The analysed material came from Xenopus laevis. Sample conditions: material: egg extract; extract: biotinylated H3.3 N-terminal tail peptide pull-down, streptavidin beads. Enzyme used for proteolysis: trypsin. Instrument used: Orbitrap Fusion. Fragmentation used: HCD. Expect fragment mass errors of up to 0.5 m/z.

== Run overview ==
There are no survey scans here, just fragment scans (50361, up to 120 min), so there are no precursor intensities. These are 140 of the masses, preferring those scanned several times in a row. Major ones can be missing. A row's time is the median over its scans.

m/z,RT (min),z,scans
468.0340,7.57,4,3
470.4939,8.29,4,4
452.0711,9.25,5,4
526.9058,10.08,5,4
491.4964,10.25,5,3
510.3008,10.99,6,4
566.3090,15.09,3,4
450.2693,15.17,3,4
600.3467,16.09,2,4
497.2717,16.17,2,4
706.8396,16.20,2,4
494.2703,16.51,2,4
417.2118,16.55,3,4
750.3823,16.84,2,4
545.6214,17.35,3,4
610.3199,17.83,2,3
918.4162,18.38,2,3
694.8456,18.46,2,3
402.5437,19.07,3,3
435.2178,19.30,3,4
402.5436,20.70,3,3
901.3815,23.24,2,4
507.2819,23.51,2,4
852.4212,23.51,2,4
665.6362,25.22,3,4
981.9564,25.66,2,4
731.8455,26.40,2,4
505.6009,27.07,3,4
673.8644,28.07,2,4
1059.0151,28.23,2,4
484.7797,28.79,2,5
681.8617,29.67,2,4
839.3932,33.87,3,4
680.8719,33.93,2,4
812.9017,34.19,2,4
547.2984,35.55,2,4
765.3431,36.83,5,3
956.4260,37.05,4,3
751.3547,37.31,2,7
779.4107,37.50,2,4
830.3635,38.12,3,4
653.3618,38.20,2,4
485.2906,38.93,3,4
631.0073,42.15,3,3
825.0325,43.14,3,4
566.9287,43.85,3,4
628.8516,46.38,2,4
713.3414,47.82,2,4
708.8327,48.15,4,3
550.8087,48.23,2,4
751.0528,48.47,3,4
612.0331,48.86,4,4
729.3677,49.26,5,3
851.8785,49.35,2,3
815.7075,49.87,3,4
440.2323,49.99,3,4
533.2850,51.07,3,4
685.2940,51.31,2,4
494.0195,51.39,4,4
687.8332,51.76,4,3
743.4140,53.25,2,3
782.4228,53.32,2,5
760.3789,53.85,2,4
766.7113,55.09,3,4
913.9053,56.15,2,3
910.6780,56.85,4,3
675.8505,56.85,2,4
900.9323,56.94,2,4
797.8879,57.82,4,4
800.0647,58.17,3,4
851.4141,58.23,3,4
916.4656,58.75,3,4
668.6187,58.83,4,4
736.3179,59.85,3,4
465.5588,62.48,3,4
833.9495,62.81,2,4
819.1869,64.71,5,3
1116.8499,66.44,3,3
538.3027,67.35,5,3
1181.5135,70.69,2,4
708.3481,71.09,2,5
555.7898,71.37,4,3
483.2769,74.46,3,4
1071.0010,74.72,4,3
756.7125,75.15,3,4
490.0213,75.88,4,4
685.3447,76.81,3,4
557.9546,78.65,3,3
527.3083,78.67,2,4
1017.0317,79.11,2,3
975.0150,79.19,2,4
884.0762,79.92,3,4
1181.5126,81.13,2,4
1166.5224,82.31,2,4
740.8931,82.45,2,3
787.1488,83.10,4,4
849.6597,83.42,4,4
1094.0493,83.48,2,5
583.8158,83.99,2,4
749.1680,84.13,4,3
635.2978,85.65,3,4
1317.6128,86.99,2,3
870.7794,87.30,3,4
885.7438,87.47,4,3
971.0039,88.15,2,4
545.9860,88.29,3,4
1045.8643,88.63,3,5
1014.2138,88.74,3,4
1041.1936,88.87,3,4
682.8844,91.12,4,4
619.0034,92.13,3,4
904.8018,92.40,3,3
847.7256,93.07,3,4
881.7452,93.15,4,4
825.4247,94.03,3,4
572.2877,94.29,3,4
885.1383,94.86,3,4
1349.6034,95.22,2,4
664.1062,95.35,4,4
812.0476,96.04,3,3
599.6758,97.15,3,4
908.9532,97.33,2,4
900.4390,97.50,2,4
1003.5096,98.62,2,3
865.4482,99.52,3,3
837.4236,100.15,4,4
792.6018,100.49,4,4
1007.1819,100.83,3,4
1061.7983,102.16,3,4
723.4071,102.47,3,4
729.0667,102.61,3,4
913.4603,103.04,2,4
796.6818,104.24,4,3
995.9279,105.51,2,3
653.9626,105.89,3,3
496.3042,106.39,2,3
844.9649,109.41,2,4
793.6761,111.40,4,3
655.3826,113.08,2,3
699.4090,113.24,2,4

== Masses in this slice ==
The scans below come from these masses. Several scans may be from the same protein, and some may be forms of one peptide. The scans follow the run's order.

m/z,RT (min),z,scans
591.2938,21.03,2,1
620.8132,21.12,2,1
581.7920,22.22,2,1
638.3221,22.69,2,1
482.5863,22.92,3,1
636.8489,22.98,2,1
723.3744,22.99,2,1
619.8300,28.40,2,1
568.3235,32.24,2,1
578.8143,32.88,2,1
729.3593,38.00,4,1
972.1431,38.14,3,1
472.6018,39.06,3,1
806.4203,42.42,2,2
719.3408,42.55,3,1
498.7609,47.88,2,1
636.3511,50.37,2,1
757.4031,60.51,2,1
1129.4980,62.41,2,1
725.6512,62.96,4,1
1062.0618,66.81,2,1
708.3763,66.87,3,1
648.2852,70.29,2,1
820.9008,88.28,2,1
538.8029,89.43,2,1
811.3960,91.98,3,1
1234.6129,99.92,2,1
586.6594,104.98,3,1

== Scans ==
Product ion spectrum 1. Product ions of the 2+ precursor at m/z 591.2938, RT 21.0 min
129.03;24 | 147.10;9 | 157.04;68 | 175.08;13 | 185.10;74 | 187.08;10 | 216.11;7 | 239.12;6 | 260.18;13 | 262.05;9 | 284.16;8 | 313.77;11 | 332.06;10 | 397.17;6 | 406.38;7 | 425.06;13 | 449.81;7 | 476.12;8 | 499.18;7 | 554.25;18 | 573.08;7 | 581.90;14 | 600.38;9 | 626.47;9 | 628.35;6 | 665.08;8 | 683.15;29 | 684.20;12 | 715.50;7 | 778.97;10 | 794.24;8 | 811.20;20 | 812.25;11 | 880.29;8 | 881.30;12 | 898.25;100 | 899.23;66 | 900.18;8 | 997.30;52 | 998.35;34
Fragment annotation: 157.04 (a2); 175.08 (y1); 185.10 (b2); 262.05 (y2); 284.16 (b3); 397.17 (y6-H2O 2+); 425.06 (y3); 449.81 (y7 2+); 499.18 (b5); 554.25 (y4); 628.35 (b6); 665.08 (y5-H2O); 683.15 (y5); 684.20 (y5 M+1); 794.24 (y6-NH3); 811.20 (y6); 812.25 (y6 M+1); 880.29 (y7-H2O); 881.30 (y7-NH3); 898.25 (y7); 899.23 (y7 M+1); 997.30 (y8); 998.35 (y8 M+1)
First choice: ALVSQEEYSR (confident)
Protein: RanBP-type and C3HC4-type zinc finger-containing protein 1 (LOC108719472, A0A8J1L302)

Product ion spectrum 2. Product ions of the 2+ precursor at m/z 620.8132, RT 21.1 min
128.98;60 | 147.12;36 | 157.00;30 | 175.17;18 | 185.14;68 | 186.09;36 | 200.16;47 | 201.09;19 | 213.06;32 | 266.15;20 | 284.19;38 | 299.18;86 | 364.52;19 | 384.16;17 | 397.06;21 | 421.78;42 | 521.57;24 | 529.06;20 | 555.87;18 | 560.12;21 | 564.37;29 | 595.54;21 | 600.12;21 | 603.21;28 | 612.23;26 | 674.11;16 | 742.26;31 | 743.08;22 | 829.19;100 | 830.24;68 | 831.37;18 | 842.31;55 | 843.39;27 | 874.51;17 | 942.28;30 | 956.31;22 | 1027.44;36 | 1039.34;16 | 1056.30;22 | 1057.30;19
Fragment annotation: 128.98 (y1-H2O); 147.12 (y1); 157.00 (a2); 185.14 (b2); 266.15 (y2-H2O); 284.19 (y2); 299.18 (b3); 384.16 (a4); 529.06 (y9 2+); 564.37 (y10 2+); 742.26 (y6); 829.19 (y7); 830.24 (y7 M+1); 942.28 (y8); 1039.34 (y9-NH3)
First choice: LANISDDDLHK (confident)
Protein: Arginine--tRNA ligase, cytoplasmic (rars1.S, A0A1L8GVE9)

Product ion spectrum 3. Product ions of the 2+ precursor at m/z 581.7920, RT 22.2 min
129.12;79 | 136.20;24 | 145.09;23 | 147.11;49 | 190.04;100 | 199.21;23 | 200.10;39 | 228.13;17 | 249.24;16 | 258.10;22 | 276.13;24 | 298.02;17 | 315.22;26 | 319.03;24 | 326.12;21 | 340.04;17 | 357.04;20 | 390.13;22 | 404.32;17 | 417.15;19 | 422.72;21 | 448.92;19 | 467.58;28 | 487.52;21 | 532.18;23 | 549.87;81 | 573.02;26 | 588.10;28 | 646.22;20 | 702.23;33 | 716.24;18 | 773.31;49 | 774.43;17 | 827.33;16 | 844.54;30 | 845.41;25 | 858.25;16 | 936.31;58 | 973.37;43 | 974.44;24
Fragment annotation: 129.12 (y1-H2O); 147.11 (y1); 190.04 (b1); 258.10 (y2-H2O); 276.13 (y2); 319.03 (b2); 390.13 (b3); 404.32 (y3); 422.72 (y8 2+); 487.52 (y9 2+); 573.02 (precursor-H2O 2+); 588.10 (y5); 646.22 (b6); 702.23 (y6); 773.31 (y7); 774.43 (y7 M+1); 827.33 (y8-NH3); 844.54 (y8); 973.37 (y9); 974.44 (y9 M+1)
First choice: [+42.0106]-M[+15.9949]EAANALKEK (confident)
Protein: Stress-induced-phosphoprotein 1 (stip1, Q7ZWU1)

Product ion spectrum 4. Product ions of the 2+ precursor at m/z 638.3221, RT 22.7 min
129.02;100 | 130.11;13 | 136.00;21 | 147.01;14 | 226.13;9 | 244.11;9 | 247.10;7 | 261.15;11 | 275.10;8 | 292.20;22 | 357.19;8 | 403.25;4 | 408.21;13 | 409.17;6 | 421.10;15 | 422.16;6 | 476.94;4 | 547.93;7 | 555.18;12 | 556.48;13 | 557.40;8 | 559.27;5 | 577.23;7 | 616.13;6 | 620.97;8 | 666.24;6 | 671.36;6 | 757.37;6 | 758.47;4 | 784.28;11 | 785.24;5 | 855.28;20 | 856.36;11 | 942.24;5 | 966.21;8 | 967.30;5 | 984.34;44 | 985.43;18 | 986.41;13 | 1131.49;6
Fragment annotation: 129.02 (y1-H2O); 147.01 (y1); 244.11 (y2-NH3); 261.15 (y2); 275.10 (b2-NH3); 292.20 (b2); 408.21 (y3); 421.10 (b3); 422.16 (b3 M+1); 555.18 (y4); 666.24 (y5-NH3); 784.28 (y6); 785.24 (y6 M+1); 855.28 (y7); 856.36 (y7 M+1); 984.34 (y8); 985.43 (y8 M+1)
First choice: YKEATQFFNK (confident)
Protein: a variant or close relative of Stress-induced-phosphoprotein 1 (stip1, Q7ZWU1)

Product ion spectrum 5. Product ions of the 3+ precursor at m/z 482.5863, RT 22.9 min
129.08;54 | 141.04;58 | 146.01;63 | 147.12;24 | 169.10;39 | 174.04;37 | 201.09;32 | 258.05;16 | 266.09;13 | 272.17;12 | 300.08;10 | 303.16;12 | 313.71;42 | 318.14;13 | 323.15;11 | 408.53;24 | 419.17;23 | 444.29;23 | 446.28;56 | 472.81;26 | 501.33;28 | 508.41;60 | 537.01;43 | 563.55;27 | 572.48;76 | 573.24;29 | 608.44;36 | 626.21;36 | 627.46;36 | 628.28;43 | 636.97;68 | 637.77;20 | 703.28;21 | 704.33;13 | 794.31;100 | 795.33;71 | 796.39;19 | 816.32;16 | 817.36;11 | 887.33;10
Fragment annotation: 129.08 (y1-H2O); 146.01 (a1); 174.04 (b1); 300.08 (y3-H2O); 303.16 (b2); 318.14 (y3); 444.29 (y8 2+); 446.28 (y4); 537.01 (y10 2+); 563.55 (y11-H2O 2+); 572.48 (y11 2+); 636.97 (y12 2+); 703.28 (y6); 704.33 (y6 M+1); 816.32 (y7); 817.36 (y7 M+1); 887.33 (y8)
First choice: [+42.0106]-MEAANALKEKGNK (confident)
Protein: Stress-induced-phosphoprotein 1 (stip1, Q7ZWU1)

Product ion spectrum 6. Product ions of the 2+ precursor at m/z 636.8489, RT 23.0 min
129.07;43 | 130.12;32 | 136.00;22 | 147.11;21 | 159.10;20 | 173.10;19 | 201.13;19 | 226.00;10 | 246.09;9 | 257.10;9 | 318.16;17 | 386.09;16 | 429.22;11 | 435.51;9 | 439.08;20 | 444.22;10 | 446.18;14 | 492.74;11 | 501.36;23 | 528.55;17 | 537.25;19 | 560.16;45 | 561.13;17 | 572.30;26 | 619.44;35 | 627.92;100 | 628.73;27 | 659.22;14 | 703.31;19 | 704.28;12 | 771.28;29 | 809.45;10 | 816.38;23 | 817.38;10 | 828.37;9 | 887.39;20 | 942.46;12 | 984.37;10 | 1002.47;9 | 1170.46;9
Relative to scan 5, this peptide measures about 173.05 Da lighter. The peaks in common include scan 5's y3, y4, y6, y7, y8, y8 2+, y10 2+ and y11 2+.
Fragment annotation: 129.07 (y1-H2O); 147.11 (y1); 173.10 (a2); 201.13 (b2); 318.16 (y3); 386.09 (b4); 429.22 (y4-NH3 or a5); 439.08 (b5-H2O); 444.22 (y8 2+); 446.18 (y4); 501.36 (y9 2+); 537.25 (y10 2+); 572.30 (y11 2+); 627.92 (precursor-H2O 2+); 703.31 (y6); 816.38 (y7); 817.38 (y7 M+1); 887.39 (y8)
First choice: EAANALKEKGNK (confident)
Protein: Stress-induced-phosphoprotein 1 (stip1, Q7ZWU1)

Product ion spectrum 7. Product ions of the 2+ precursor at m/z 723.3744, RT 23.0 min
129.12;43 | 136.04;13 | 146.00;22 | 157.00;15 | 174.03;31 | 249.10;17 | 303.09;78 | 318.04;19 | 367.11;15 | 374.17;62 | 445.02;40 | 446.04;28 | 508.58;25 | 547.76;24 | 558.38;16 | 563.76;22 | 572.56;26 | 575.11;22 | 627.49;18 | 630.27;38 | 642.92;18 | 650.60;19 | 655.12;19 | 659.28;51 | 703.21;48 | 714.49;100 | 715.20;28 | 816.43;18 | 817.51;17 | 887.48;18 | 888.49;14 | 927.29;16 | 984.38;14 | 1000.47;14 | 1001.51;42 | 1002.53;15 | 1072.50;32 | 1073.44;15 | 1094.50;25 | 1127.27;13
The same neutral mass as scan 5, in a different charge state and at about the same time. Recurring here: that scan's b1, b2, y3, y6, y7, y8 and y11 2+.
Fragment annotation: 129.12 (y1-H2O); 146.00 (a1); 174.03 (b1); 303.09 (b2); 318.04 (y3); 374.17 (b3); 445.02 (b4); 572.56 (y11 2+); 575.11 (y5); 630.27 (b6); 703.21 (y6); 714.49 (precursor-H2O 2+); 816.43 (y7); 887.48 (y8); 984.38 (y9-NH3); 1000.47 (b9); 1001.51 (y9); 1002.53 (y9 M+1); 1072.50 (y10); 1073.44 (y10 M+1)
First choice: [+42.0106]-MEAANALKEKGNK (confident)
Protein: Stress-induced-phosphoprotein 1 (stip1, Q7ZWU1)

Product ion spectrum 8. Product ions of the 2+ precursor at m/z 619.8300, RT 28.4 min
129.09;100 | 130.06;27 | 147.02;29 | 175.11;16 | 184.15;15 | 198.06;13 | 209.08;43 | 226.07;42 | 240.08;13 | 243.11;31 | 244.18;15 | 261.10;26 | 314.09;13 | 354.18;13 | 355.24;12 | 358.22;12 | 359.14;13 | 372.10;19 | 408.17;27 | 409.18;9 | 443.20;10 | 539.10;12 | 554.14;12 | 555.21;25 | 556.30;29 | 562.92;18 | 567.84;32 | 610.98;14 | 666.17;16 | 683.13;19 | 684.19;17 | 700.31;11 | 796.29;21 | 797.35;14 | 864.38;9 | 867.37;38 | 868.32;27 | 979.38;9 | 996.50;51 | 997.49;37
Fragment annotation: 129.09 (y1-H2O); 147.02 (y1); 226.07 (b2-NH3); 243.11 (b2); 261.10 (y2); 354.18 (b3-H2O); 372.10 (b3); 408.17 (y3); 409.18 (y3 M+1); 443.20 (b4); 555.21 (y4); 556.30 (b5); 562.92 (y9 2+); 610.98 (precursor-H2O 2+); 683.13 (y5); 796.29 (y6); 797.35 (y6 M+1); 867.37 (y7); 868.32 (y7 M+1); 979.38 (y8-NH3); 996.50 (y8); 997.49 (y8 M+1)
First choice: NKEAIQFFNK (confident)
Protein: Stress-induced-phosphoprotein 1 (stip1, Q7ZWU1)

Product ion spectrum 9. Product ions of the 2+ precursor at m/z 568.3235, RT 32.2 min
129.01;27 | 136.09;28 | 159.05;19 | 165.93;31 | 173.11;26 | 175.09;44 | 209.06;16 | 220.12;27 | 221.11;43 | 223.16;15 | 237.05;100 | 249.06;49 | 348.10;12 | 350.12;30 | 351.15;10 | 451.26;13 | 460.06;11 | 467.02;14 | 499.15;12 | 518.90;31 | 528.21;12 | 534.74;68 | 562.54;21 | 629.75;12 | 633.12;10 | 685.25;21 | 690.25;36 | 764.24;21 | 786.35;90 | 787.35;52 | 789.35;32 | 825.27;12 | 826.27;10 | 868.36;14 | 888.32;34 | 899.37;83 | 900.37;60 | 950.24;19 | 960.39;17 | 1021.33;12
Fragment annotation: 159.05 (W immonium); 175.09 (y1); 209.06 (a2); 237.05 (b2); 350.12 (b3); 351.15 (b3 M+1); 451.26 (b4); 499.15 (y4); 518.90 (y8 2+); 685.25 (y5); 786.35 (y6); 787.35 (y6 M+1); 899.37 (y7); 900.37 (y7 M+1)
First choice: VHITWVQPR (confident)
Protein: 26S proteasome non-ATPase regulatory subunit 13 (psmd13.S, Q66IX2)

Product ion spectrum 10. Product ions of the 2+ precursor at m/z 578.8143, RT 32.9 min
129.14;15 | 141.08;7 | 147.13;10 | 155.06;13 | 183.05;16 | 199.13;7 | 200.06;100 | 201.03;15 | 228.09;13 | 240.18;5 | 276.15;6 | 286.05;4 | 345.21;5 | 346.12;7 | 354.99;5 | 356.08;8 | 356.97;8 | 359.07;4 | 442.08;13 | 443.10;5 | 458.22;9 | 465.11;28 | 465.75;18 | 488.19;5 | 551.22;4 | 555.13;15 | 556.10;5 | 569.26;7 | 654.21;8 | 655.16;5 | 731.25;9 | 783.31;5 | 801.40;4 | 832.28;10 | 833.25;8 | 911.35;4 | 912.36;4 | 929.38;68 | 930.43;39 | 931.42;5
Fragment annotation: 129.14 (y1-H2O); 147.13 (y1); 200.06 (a2); 228.09 (b2); 276.15 (y2); 465.11 (y8 2+); 488.19 (y4); 731.25 (y6); 832.28 (y7); 911.35 (y8-H2O); 912.36 (y8-NH3); 929.38 (y8); 930.43 (y8 M+1)
First choice: NIPTNELVEK (confident)
Protein: Arginine--tRNA ligase, cytoplasmic (rars1.S, A0A1L8GVE9)

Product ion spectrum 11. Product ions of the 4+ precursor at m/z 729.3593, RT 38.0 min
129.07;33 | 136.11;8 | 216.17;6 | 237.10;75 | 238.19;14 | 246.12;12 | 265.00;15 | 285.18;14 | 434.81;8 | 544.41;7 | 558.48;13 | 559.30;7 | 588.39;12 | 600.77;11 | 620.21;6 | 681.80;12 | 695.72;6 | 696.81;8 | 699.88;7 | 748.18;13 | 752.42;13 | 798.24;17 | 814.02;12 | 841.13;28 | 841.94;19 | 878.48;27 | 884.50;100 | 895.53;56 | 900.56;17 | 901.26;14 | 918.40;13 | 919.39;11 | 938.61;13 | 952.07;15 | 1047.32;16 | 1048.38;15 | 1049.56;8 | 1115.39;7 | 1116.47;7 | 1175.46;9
Fragment annotation: 136.11 (Y immonium); 237.10 (a2); 246.12 (y2); 265.00 (b2); 558.48 (b9 2+); 588.39 (y10 2+); 600.77 (y16 3+); 620.21 (y5); 699.88 (y12-H2O 2+); 748.18 (y6); 814.02 (b14 2+); 841.13 (y22 3+); 884.50 (y23 3+ or b23-H2O 3+); 900.56 (y16 2+); 901.26 (y8-NH3); 918.40 (y8); 938.61 (y24 3+); 1047.32 (y9); 1115.39 (b9); 1175.46 (y10)
First choice: TYEEGLRHEPTNAQLKEGLQNMEAR (confident)
Protein: Stress-induced-phosphoprotein 1 (stip1, Q7ZWU1)

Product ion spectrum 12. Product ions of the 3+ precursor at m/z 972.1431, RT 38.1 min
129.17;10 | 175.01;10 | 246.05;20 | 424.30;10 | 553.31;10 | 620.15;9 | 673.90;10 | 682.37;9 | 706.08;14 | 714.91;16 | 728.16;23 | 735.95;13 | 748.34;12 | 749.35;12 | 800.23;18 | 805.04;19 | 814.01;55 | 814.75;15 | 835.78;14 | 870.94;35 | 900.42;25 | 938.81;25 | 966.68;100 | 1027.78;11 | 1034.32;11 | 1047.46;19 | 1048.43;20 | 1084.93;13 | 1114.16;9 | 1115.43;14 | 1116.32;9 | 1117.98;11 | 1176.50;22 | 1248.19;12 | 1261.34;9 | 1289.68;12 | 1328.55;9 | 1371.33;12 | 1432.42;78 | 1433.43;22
Same neutral mass as scan 11, in a different charge state and at about the same time. The peaks in common include that scan's b9, b14 2+, y2, y5, y6, y9 and y24 3+.
Fragment annotation: 175.01 (y1); 246.05 (y2); 620.15 (y5); 748.34 (y6); 805.04 (b14-H2O 2+); 814.01 (b14 2+); 900.42 (y16 2+ or y8-H2O); 938.81 (y24 3+); 1027.78 (b18 2+); 1047.46 (y9); 1115.43 (b9); 1116.32 (b9 M+1); 1261.34 (y22 2+)
First choice: TYEEGLRHEPTNAQLKEGLQNMEAR (fairly confident)
Protein: Stress-induced-phosphoprotein 1 (stip1, Q7ZWU1)

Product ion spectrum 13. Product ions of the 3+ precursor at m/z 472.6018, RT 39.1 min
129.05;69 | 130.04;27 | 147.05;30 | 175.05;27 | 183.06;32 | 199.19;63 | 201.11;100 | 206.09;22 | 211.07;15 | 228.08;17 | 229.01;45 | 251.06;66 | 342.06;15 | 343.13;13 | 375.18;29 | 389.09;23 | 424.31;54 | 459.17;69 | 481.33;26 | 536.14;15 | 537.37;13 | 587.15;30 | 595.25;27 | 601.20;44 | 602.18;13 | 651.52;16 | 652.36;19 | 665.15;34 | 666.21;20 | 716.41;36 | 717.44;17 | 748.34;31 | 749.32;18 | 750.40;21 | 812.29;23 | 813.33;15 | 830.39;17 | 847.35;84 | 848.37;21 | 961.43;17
Fragment annotation: 129.05 (y1-H2O); 147.05 (y1); 199.19 (a2); 228.08 (b4 2+); 251.06 (y6 3+); 342.06 (b3); 424.31 (y7 2+); 459.17 (y4); 481.33 (y8 2+); 587.15 (y5); 595.25 (y10 2+); 750.40 (y6); 830.39 (y7-NH3); 847.35 (y7); 848.37 (y7 M+1); 961.43 (y8)
First choice: LLDINPYKPSQK (confident)
Protein: Nuclear receptor coactivator 5 isoform X1 (XB5885308.L, A0A8J0V0Y1)

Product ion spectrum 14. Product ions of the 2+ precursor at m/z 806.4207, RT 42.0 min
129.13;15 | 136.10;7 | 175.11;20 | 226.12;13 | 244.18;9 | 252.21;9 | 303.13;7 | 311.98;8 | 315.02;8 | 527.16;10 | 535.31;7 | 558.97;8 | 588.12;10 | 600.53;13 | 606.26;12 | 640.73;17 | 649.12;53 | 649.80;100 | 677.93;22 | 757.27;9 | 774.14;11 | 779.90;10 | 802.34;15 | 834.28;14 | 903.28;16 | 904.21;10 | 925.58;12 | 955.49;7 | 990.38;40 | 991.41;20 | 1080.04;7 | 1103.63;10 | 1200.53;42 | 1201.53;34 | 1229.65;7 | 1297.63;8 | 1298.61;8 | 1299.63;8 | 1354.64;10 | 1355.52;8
Fragment annotation: 175.11 (y1); 303.13 (y2); 315.02 (b4); 527.16 (y4-NH3); 649.80 (y11 2+); 677.93 (y12 2+); 802.34 (y6); 903.28 (y7); 904.21 (y7 M+1); 990.38 (y8); 991.41 (y8 M+1); 1103.63 (y9); 1200.53 (y10); 1201.53 (y10 M+1); 1297.63 (y11); 1298.61 (y11 M+1); 1354.64 (y12); 1355.52 (y12 M+1)
First choice: VSAGPPLSTEEQLQR (confident)
Protein: a variant or close relative of Baculoviral IAP repeat-containing protein 7-B (birc7-b, A9ULZ2)

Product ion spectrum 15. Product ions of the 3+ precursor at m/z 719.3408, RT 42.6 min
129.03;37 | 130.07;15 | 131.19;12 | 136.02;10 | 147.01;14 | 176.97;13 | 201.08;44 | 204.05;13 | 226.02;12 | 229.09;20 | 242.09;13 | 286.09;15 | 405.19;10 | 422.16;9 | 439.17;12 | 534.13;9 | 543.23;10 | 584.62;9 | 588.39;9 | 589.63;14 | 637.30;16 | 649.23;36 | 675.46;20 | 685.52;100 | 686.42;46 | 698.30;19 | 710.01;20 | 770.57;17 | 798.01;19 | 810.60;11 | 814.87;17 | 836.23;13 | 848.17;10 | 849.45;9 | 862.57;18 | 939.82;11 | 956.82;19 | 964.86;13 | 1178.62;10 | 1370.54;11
Fragment annotation: 129.03 (y1-H2O); 136.02 (Y immonium); 147.01 (y1); 201.08 (a2); 229.09 (b2); 286.09 (b3); 405.19 (a4); 422.16 (y3-NH3); 439.17 (y3); 534.13 (a5 or y4-H2O); 589.63 (y10 2+); 649.23 (y5); 698.30 (y12 2+); 798.01 (y14 2+); 862.57 (y15 2+); 964.86 (y17 2+); 1178.62 (y10)
First choice: VEGFEEADTSNEAKPLYEK (confident)
Protein: Nuclear receptor coactivator 5 isoform X1 (XB5885308.L, A0A8J0V0Y1)

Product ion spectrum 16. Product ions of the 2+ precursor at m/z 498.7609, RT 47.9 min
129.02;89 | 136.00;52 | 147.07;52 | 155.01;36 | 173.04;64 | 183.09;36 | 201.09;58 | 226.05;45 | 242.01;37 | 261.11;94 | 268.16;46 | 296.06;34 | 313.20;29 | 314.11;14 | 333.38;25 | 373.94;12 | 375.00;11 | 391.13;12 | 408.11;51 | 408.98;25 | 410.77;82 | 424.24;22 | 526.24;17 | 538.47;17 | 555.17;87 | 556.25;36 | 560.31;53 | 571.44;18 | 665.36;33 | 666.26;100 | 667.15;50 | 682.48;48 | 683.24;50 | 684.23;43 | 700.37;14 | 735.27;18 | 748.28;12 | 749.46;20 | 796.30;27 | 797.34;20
Relative to scan 8, this peptide measures about 242.14 Da lighter. Shared peaks include scan 8's y1, y2, y3, y4, y5 and y6. Moved by the same mass: scan 8's b4 to 201.09 (b2 here), b5 to 314.11 (b3 here).
Fragment annotation: 129.02 (y1-H2O); 147.07 (y1); 173.04 (a2); 201.09 (b2); 261.11 (y2); 296.06 (b3-H2O); 314.11 (b3); 391.13 (y3-NH3); 408.11 (y3); 555.17 (y4); 556.25 (y4 M+1); 683.24 (y5); 796.30 (y6)
First choice: EAIQFFNK (confident)
Protein: Stress-induced-phosphoprotein 1 (stip1, Q7ZWU1)

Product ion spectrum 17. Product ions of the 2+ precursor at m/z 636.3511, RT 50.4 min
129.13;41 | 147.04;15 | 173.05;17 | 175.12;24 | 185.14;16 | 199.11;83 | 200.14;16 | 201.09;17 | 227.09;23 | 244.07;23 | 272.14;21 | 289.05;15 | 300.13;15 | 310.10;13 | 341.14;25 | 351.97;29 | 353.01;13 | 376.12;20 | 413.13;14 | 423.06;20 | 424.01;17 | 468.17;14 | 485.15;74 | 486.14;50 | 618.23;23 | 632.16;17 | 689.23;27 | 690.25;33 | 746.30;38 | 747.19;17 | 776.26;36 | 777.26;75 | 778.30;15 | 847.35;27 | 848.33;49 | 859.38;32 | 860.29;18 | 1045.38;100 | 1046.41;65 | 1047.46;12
Fragment annotation: 175.12 (y1); 199.11 (a2); 227.09 (b2); 272.14 (y2-NH3); 289.05 (y2); 310.10 (y5 2+); 376.12 (y3); 413.13 (b4); 618.23 (y5); 746.30 (y6); 747.19 (y6 M+1); 859.38 (y7); 860.29 (y7 M+1); 1045.38 (y9); 1046.41 (y9 M+1)
First choice: LIGEIQEISNR (confident)
Protein: Tetratricopeptide repeat protein 27 (ttc27.L, A0A1L8G7S0)

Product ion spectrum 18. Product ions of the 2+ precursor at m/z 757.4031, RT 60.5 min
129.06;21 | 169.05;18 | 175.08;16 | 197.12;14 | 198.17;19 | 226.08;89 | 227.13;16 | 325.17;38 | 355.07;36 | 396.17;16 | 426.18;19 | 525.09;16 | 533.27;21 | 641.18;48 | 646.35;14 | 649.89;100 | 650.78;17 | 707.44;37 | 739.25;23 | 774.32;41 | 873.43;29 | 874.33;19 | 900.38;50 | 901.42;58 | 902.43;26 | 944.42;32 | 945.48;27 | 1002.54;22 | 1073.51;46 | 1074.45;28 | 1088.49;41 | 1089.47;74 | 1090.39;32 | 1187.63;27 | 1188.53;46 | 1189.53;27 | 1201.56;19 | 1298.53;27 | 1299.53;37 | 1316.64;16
Fragment annotation: 175.08 (y1); 533.27 (y5); 641.18 (b6); 646.35 (y6); 649.89 (y12 2+); 774.32 (y7); 873.43 (y8); 874.33 (y8 M+1); 944.42 (y9); 1073.51 (y10); 1074.45 (y10 M+1); 1201.56 (y11); 1298.53 (y12)
First choice: TNPQEAVQILSSAR (confident)
Protein: Tetratricopeptide repeat protein 27 (ttc27.L, A0A1L8G7S0)

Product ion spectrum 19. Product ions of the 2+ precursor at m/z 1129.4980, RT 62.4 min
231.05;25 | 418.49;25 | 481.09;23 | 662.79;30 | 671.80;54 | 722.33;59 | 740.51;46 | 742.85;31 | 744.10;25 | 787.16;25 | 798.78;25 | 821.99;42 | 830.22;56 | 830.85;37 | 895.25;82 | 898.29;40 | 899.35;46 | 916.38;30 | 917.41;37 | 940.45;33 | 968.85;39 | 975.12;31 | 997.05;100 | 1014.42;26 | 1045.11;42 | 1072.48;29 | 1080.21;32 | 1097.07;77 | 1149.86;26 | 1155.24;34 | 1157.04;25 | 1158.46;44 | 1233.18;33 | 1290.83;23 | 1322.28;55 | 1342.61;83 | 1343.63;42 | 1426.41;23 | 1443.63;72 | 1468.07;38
Fragment annotation: 662.79 (y12-H2O 2+); 671.80 (y12 2+); 722.33 (y13 2+); 787.16 (a7); 830.22 (y15 2+); 895.25 (y16 2+); 916.38 (y8); 968.85 (y17 2+); 997.05 (y18 2+); 1072.48 (y19 2+); 1158.46 (y10); 1342.61 (y12); 1343.63 (y12 M+1); 1443.63 (y13)
First choice: NC[+47.9847]GFESETPSLEGLREENAK (fairly confident)
Protein: Arginine--tRNA ligase, cytoplasmic (rars1.S, A0A1L8GVE9)

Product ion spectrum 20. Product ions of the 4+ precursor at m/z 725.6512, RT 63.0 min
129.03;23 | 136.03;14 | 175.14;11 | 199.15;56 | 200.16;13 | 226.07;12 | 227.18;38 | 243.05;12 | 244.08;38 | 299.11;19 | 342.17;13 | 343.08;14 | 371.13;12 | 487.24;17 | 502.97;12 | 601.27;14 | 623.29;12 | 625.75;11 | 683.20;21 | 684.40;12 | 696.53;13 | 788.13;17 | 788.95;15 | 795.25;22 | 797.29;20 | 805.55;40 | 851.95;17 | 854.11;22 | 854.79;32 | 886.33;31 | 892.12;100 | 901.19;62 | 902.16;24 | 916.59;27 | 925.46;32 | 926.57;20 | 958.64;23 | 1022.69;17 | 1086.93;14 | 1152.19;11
Fragment annotation: 175.14 (y1); 199.15 (a2); 227.18 (b2); 244.08 (y4 2+); 299.11 (b5 2+); 342.17 (y6 2+); 487.24 (y4); 601.27 (y16 3+); 683.20 (y6); 696.53 (y12 2+); 797.29 (y7); 854.11 (b15-H2O 2+ or y22 3+); 892.12 (y23 3+ or y16-H2O 2+); 901.19 (y16 2+); 925.46 (y8); 926.57 (y8 M+1); 958.64 (y17 2+); 1022.69 (y18 2+); 1086.93 (y19 2+); 1152.19 (y20 2+)
First choice: LILEQMQKDPQALSEHLKNPVIAQR (confident)
Protein: a variant or close relative of Stress-induced-phosphoprotein 1 (stip1, Q7ZWU1)

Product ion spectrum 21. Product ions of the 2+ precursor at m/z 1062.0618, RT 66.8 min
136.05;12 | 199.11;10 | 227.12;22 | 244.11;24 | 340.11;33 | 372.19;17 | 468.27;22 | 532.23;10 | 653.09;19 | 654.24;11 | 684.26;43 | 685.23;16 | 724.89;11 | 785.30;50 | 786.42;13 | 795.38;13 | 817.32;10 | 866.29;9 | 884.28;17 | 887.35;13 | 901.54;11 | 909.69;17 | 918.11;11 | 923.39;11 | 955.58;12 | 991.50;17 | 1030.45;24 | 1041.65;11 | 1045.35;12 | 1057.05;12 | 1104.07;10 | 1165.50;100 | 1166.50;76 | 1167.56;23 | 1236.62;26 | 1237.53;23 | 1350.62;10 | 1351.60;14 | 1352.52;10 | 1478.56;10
Fragment annotation: 136.05 (Y immonium); 227.12 (y2-NH3); 244.11 (y2); 372.19 (y3); 532.23 (b5); 684.26 (y6); 685.23 (y6 M+1); 785.30 (y7); 786.42 (y7 M+1); 884.28 (y8); 887.35 (b8); 909.69 (y17 2+); 955.58 (y9); 991.50 (y18 2+); 1165.50 (y11); 1166.50 (y11 M+1); 1236.62 (y12); 1237.53 (y12 M+1); 1350.62 (y13)
First choice: AAYPELQNAPLAVTPSQQPK (confident)
Protein: Arginine--tRNA ligase, cytoplasmic (rars1.S, A0A1L8GVE9)

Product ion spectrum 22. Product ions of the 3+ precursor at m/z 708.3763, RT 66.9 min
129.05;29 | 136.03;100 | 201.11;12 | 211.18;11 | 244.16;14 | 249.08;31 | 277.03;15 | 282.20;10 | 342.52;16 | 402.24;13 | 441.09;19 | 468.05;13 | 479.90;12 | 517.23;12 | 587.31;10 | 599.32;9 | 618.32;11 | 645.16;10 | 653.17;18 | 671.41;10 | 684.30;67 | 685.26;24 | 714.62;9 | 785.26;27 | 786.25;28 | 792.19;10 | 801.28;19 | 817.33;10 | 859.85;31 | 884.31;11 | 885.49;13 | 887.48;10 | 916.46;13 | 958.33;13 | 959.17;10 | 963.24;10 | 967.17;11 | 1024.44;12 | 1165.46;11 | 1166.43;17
The same neutral mass as scan 21, at another charge and at about the same time. Shared peaks include scan 21's b8, y2, y6, y7, y8 and y11.
Fragment annotation: 129.05 (y1-H2O); 136.03 (Y immonium); 244.16 (y2); 342.52 (y6 2+); 479.90 (b9 2+); 587.31 (y5); 645.16 (b6); 684.30 (y6); 685.26 (y6 M+1); 785.26 (y7); 884.31 (y8); 887.48 (b8); 958.33 (b9); 959.17 (b9 M+1); 1165.46 (y11)
First choice: AAYPELQNAPLAVTPSQQPK (fairly confident)
Protein: Arginine--tRNA ligase, cytoplasmic (rars1.S, A0A1L8GVE9)

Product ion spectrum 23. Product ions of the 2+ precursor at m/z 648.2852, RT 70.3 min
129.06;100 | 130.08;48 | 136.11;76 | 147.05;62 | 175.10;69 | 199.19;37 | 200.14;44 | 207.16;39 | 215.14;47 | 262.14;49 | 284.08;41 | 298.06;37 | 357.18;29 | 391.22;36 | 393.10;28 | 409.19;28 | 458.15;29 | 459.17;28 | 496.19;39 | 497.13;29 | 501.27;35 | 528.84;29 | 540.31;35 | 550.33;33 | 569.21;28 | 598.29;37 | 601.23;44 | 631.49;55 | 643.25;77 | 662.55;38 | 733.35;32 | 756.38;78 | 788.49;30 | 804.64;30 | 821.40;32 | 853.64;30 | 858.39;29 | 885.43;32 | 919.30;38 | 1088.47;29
Fragment annotation: 129.06 (y1-H2O); 136.11 (Y immonium); 147.05 (y1); 262.14 (y2); 409.19 (y3); 496.19 (y4); 643.25 (y5); 756.38 (y6); 919.30 (y7)
First choice: M[+15.9949]NDYIFSFDK (confident)
Protein: Arginine--tRNA ligase, cytoplasmic (rars1.S, A0A1L8GVE9)

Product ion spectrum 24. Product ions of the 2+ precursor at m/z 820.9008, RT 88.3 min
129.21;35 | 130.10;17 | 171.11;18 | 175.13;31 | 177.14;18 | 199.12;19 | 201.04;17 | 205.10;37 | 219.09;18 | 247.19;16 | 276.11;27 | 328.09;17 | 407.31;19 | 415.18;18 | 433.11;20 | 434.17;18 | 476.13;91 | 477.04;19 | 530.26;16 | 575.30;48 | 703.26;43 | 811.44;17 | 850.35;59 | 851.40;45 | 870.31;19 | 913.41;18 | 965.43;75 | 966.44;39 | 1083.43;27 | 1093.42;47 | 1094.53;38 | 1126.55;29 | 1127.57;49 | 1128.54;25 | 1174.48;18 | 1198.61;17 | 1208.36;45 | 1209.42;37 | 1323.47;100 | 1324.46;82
Fragment annotation: 175.13 (y1); 177.14 (a2); 205.10 (b2); 276.11 (y2); 415.18 (b4-H2O); 433.11 (b4); 476.13 (y4); 477.04 (y4 M+1); 530.26 (b5-H2O); 575.30 (y5); 703.26 (y6); 850.35 (y7); 965.43 (y8); 966.44 (y8 M+1); 1093.42 (y9); 1094.53 (y9 M+1); 1208.36 (y10); 1209.42 (y10 M+1); 1323.47 (y11); 1324.46 (y11 M+1)
First choice: FGIDDQDFQVSLTR (confident)
Protein: Phosphatidylinositol 5-phosphate 4-kinase type-2 gamma (pip4k2c, Q5PQ01)

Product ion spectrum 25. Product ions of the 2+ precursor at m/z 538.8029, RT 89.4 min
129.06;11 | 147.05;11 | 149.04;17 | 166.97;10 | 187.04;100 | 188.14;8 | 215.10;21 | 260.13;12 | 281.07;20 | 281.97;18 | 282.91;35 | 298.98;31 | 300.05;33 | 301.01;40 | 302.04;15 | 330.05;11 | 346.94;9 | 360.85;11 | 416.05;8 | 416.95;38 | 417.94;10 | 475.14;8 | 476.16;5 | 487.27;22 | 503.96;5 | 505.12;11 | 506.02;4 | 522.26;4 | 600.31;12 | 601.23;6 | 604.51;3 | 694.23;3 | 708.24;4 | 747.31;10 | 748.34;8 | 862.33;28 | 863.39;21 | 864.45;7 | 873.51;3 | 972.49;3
Fragment annotation: 129.06 (y1-H2O); 147.05 (y1); 187.04 (a2); 215.10 (b2); 260.13 (y2); 301.01 (y5 2+); 330.05 (b3); 487.27 (y4); 600.31 (y5); 601.23 (y5 M+1); 747.31 (y6); 862.33 (y7)
First choice: DVDFLVQLK (confident)
Protein: Phosphatidylinositol 5-phosphate 4-kinase type-2 gamma (pip4k2c, Q5PQ01)

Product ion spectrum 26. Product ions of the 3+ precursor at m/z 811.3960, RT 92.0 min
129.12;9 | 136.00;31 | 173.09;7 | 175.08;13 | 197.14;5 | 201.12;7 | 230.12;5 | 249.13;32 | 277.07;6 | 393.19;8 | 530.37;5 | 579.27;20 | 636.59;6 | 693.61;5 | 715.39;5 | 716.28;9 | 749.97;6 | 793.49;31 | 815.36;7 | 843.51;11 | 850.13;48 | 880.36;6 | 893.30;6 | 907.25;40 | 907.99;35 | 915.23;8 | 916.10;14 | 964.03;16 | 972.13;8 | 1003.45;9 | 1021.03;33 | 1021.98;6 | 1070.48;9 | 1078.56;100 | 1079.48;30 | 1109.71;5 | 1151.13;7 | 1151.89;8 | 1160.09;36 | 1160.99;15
Fragment annotation: 136.00 (Y immonium); 175.08 (y1); 249.13 (a2); 277.07 (b2); 579.27 (y9 2+); 693.61 (y11 2+); 716.28 (b6-H2O or b12 2+); 749.97 (y12 2+); 793.49 (y13 2+); 815.36 (y6); 850.13 (y14 2+); 907.25 (y15 2+); 964.03 (y16 2+); 1021.03 (y17 2+); 1078.56 (y18 2+); 1151.13 (y19-H2O 2+); 1160.09 (y19 2+)
First choice: IYDNLDISIIDRGESFYQDR (confident)
Protein: Arginine--tRNA ligase, cytoplasmic (rars1.S, A0A1L8GVE9)

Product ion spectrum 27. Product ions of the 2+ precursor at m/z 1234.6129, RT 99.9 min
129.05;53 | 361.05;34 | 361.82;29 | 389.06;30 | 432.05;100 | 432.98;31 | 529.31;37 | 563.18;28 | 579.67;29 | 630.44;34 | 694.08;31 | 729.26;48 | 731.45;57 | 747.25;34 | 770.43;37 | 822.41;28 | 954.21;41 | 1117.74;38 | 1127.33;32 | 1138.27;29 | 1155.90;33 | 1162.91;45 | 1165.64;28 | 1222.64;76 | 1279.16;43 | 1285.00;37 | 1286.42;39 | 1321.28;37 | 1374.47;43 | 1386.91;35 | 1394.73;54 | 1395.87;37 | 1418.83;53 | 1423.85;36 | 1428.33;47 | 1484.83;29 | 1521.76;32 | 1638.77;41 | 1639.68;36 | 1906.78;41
Fragment annotation: 129.05 (y1-H2O); 361.05 (b4); 432.05 (b5); 432.98 (b5 M+1); 563.18 (b6); 1638.77 (y18); 1639.68 (y18 M+1)
First choice: [+42.0106]-SSSGAMPAVSSTSSSAAVGILSATTAK (tentative)
Protein: Phosphatidylinositol 5-phosphate 4-kinase type-2 gamma (pip4k2c, Q5PQ01), if the peptide is right

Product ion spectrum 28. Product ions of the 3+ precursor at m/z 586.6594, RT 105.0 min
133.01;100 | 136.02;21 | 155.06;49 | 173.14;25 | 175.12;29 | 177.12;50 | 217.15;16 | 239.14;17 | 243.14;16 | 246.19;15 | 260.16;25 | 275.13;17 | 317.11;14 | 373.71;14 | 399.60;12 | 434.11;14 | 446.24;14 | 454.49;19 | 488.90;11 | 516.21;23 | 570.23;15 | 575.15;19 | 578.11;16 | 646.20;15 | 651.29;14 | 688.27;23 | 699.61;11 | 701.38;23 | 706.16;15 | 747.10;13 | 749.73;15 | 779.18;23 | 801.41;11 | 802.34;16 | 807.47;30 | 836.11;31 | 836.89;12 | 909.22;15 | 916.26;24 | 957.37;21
Fragment annotation: 243.14 (y2-NH3); 260.16 (y2); 317.11 (y3); 446.24 (y4); 575.15 (y5); 688.27 (y6); 699.61 (y12 2+); 749.73 (b14 2+ or y13 2+); 801.41 (y7); 807.47 (y14 2+); 836.11 (y15 2+); 916.26 (y8); 957.37 (b9)
First choice: SGDTVRLIDLLEEGLK (confident)
Protein: Arginine--tRNA ligase, cytoplasmic (rars1.S, A0A1L8GVE9)

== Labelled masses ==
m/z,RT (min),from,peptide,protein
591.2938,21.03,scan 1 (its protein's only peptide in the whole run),ALVSQEEYSR,RanBP-type and C3HC4-type zinc finger-containing protein 1 (A0A8J1L302) (rests on one peptide)
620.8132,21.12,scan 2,LANISDDDLHK,rars1.S
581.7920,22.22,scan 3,[+42.0106]-M[+15.9949]EAANALKEK,stip1
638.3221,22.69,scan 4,YKEATQFFNK,a variant or close relative of stip1
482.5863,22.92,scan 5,[+42.0106]-MEAANALKEKGNK,stip1
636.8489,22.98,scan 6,EAANALKEKGNK,stip1
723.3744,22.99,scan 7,[+42.0106]-MEAANALKEKGNK,stip1
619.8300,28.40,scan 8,NKEAIQFFNK,stip1
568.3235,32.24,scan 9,VHITWVQPR,psmd13.S
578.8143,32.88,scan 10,NIPTNELVEK,rars1.S
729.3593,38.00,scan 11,TYEEGLRHEPTNAQLKEGLQNMEAR,stip1
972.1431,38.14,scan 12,TYEEGLRHEPTNAQLKEGLQNMEAR,stip1
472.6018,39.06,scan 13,LLDINPYKPSQK,Nuclear receptor coactivator 5 isoform X1 (A0A8J0V0Y1)
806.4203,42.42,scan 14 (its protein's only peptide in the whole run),VSAGPPLSTEEQLQR,a variant or close relative of birc7-b (rests on one peptide)
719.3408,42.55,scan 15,VEGFEEADTSNEAKPLYEK,Nuclear receptor coactivator 5 isoform X1 (A0A8J0V0Y1)
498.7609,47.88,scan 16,EAIQFFNK,stip1
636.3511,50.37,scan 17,LIGEIQEISNR,ttc27.L
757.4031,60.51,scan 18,TNPQEAVQILSSAR,ttc27.L
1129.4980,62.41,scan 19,NC[+47.9847]GFESETPSLEGLREENAK,rars1.S
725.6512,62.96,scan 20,LILEQMQKDPQALSEHLKNPVIAQR,a variant or close relative of stip1
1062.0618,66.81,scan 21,AAYPELQNAPLAVTPSQQPK,rars1.S
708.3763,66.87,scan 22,AAYPELQNAPLAVTPSQQPK,rars1.S
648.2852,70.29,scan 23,M[+15.9949]NDYIFSFDK,rars1.S
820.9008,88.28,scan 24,FGIDDQDFQVSLTR,pip4k2c
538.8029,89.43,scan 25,DVDFLVQLK,pip4k2c
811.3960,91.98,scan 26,IYDNLDISIIDRGESFYQDR,rars1.S
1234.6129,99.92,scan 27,[+42.0106]-SSSGAMPAVSSTSSSAAVGILSATTAK (uncertain),"pip4k2c, if the peptide is right"
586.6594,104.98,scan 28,SGDTVRLIDLLEEGLK,rars1.S

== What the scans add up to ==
- Scans 2, 10, 19, 21, 22, 23, 26 and 28: 7 peptides of Arginine--tRNA ligase, cytoplasmic (rars1.S, A0A1L8GVE9). These scans cover residues 31-50, 90-109, 144-153, 322-341, 456-471, 513-522 and 547-557 of its 660 residues.
- Scans 3, 4, 5, 6, 7, 8, 11, 12, 16 and 20: 8 peptides of Stress-induced-phosphoprotein 1 (stip1, Q7ZWU1) or of its close relatives.
- Scans 13 and 15: 2 peptides of Nuclear receptor coactivator 5 isoform X1 (XB5885308.L, A0A8J0V0Y1). These scans cover residues 33-44 and 287-305 of its 480 residues.
- Scans 17 and 18: 2 peptides of Tetratricopeptide repeat protein 27 (ttc27.L, A0A1L8G7S0). These scans cover residues 776-789 and 825-835 of its 840 residues.
- Scans 24 and 25: 2 peptides of Phosphatidylinositol 5-phosphate 4-kinase type-2 gamma (pip4k2c, Q5PQ01). These scans cover residues 118-131 and 273-281 of its 419 residues. Scan 27 may belong here too.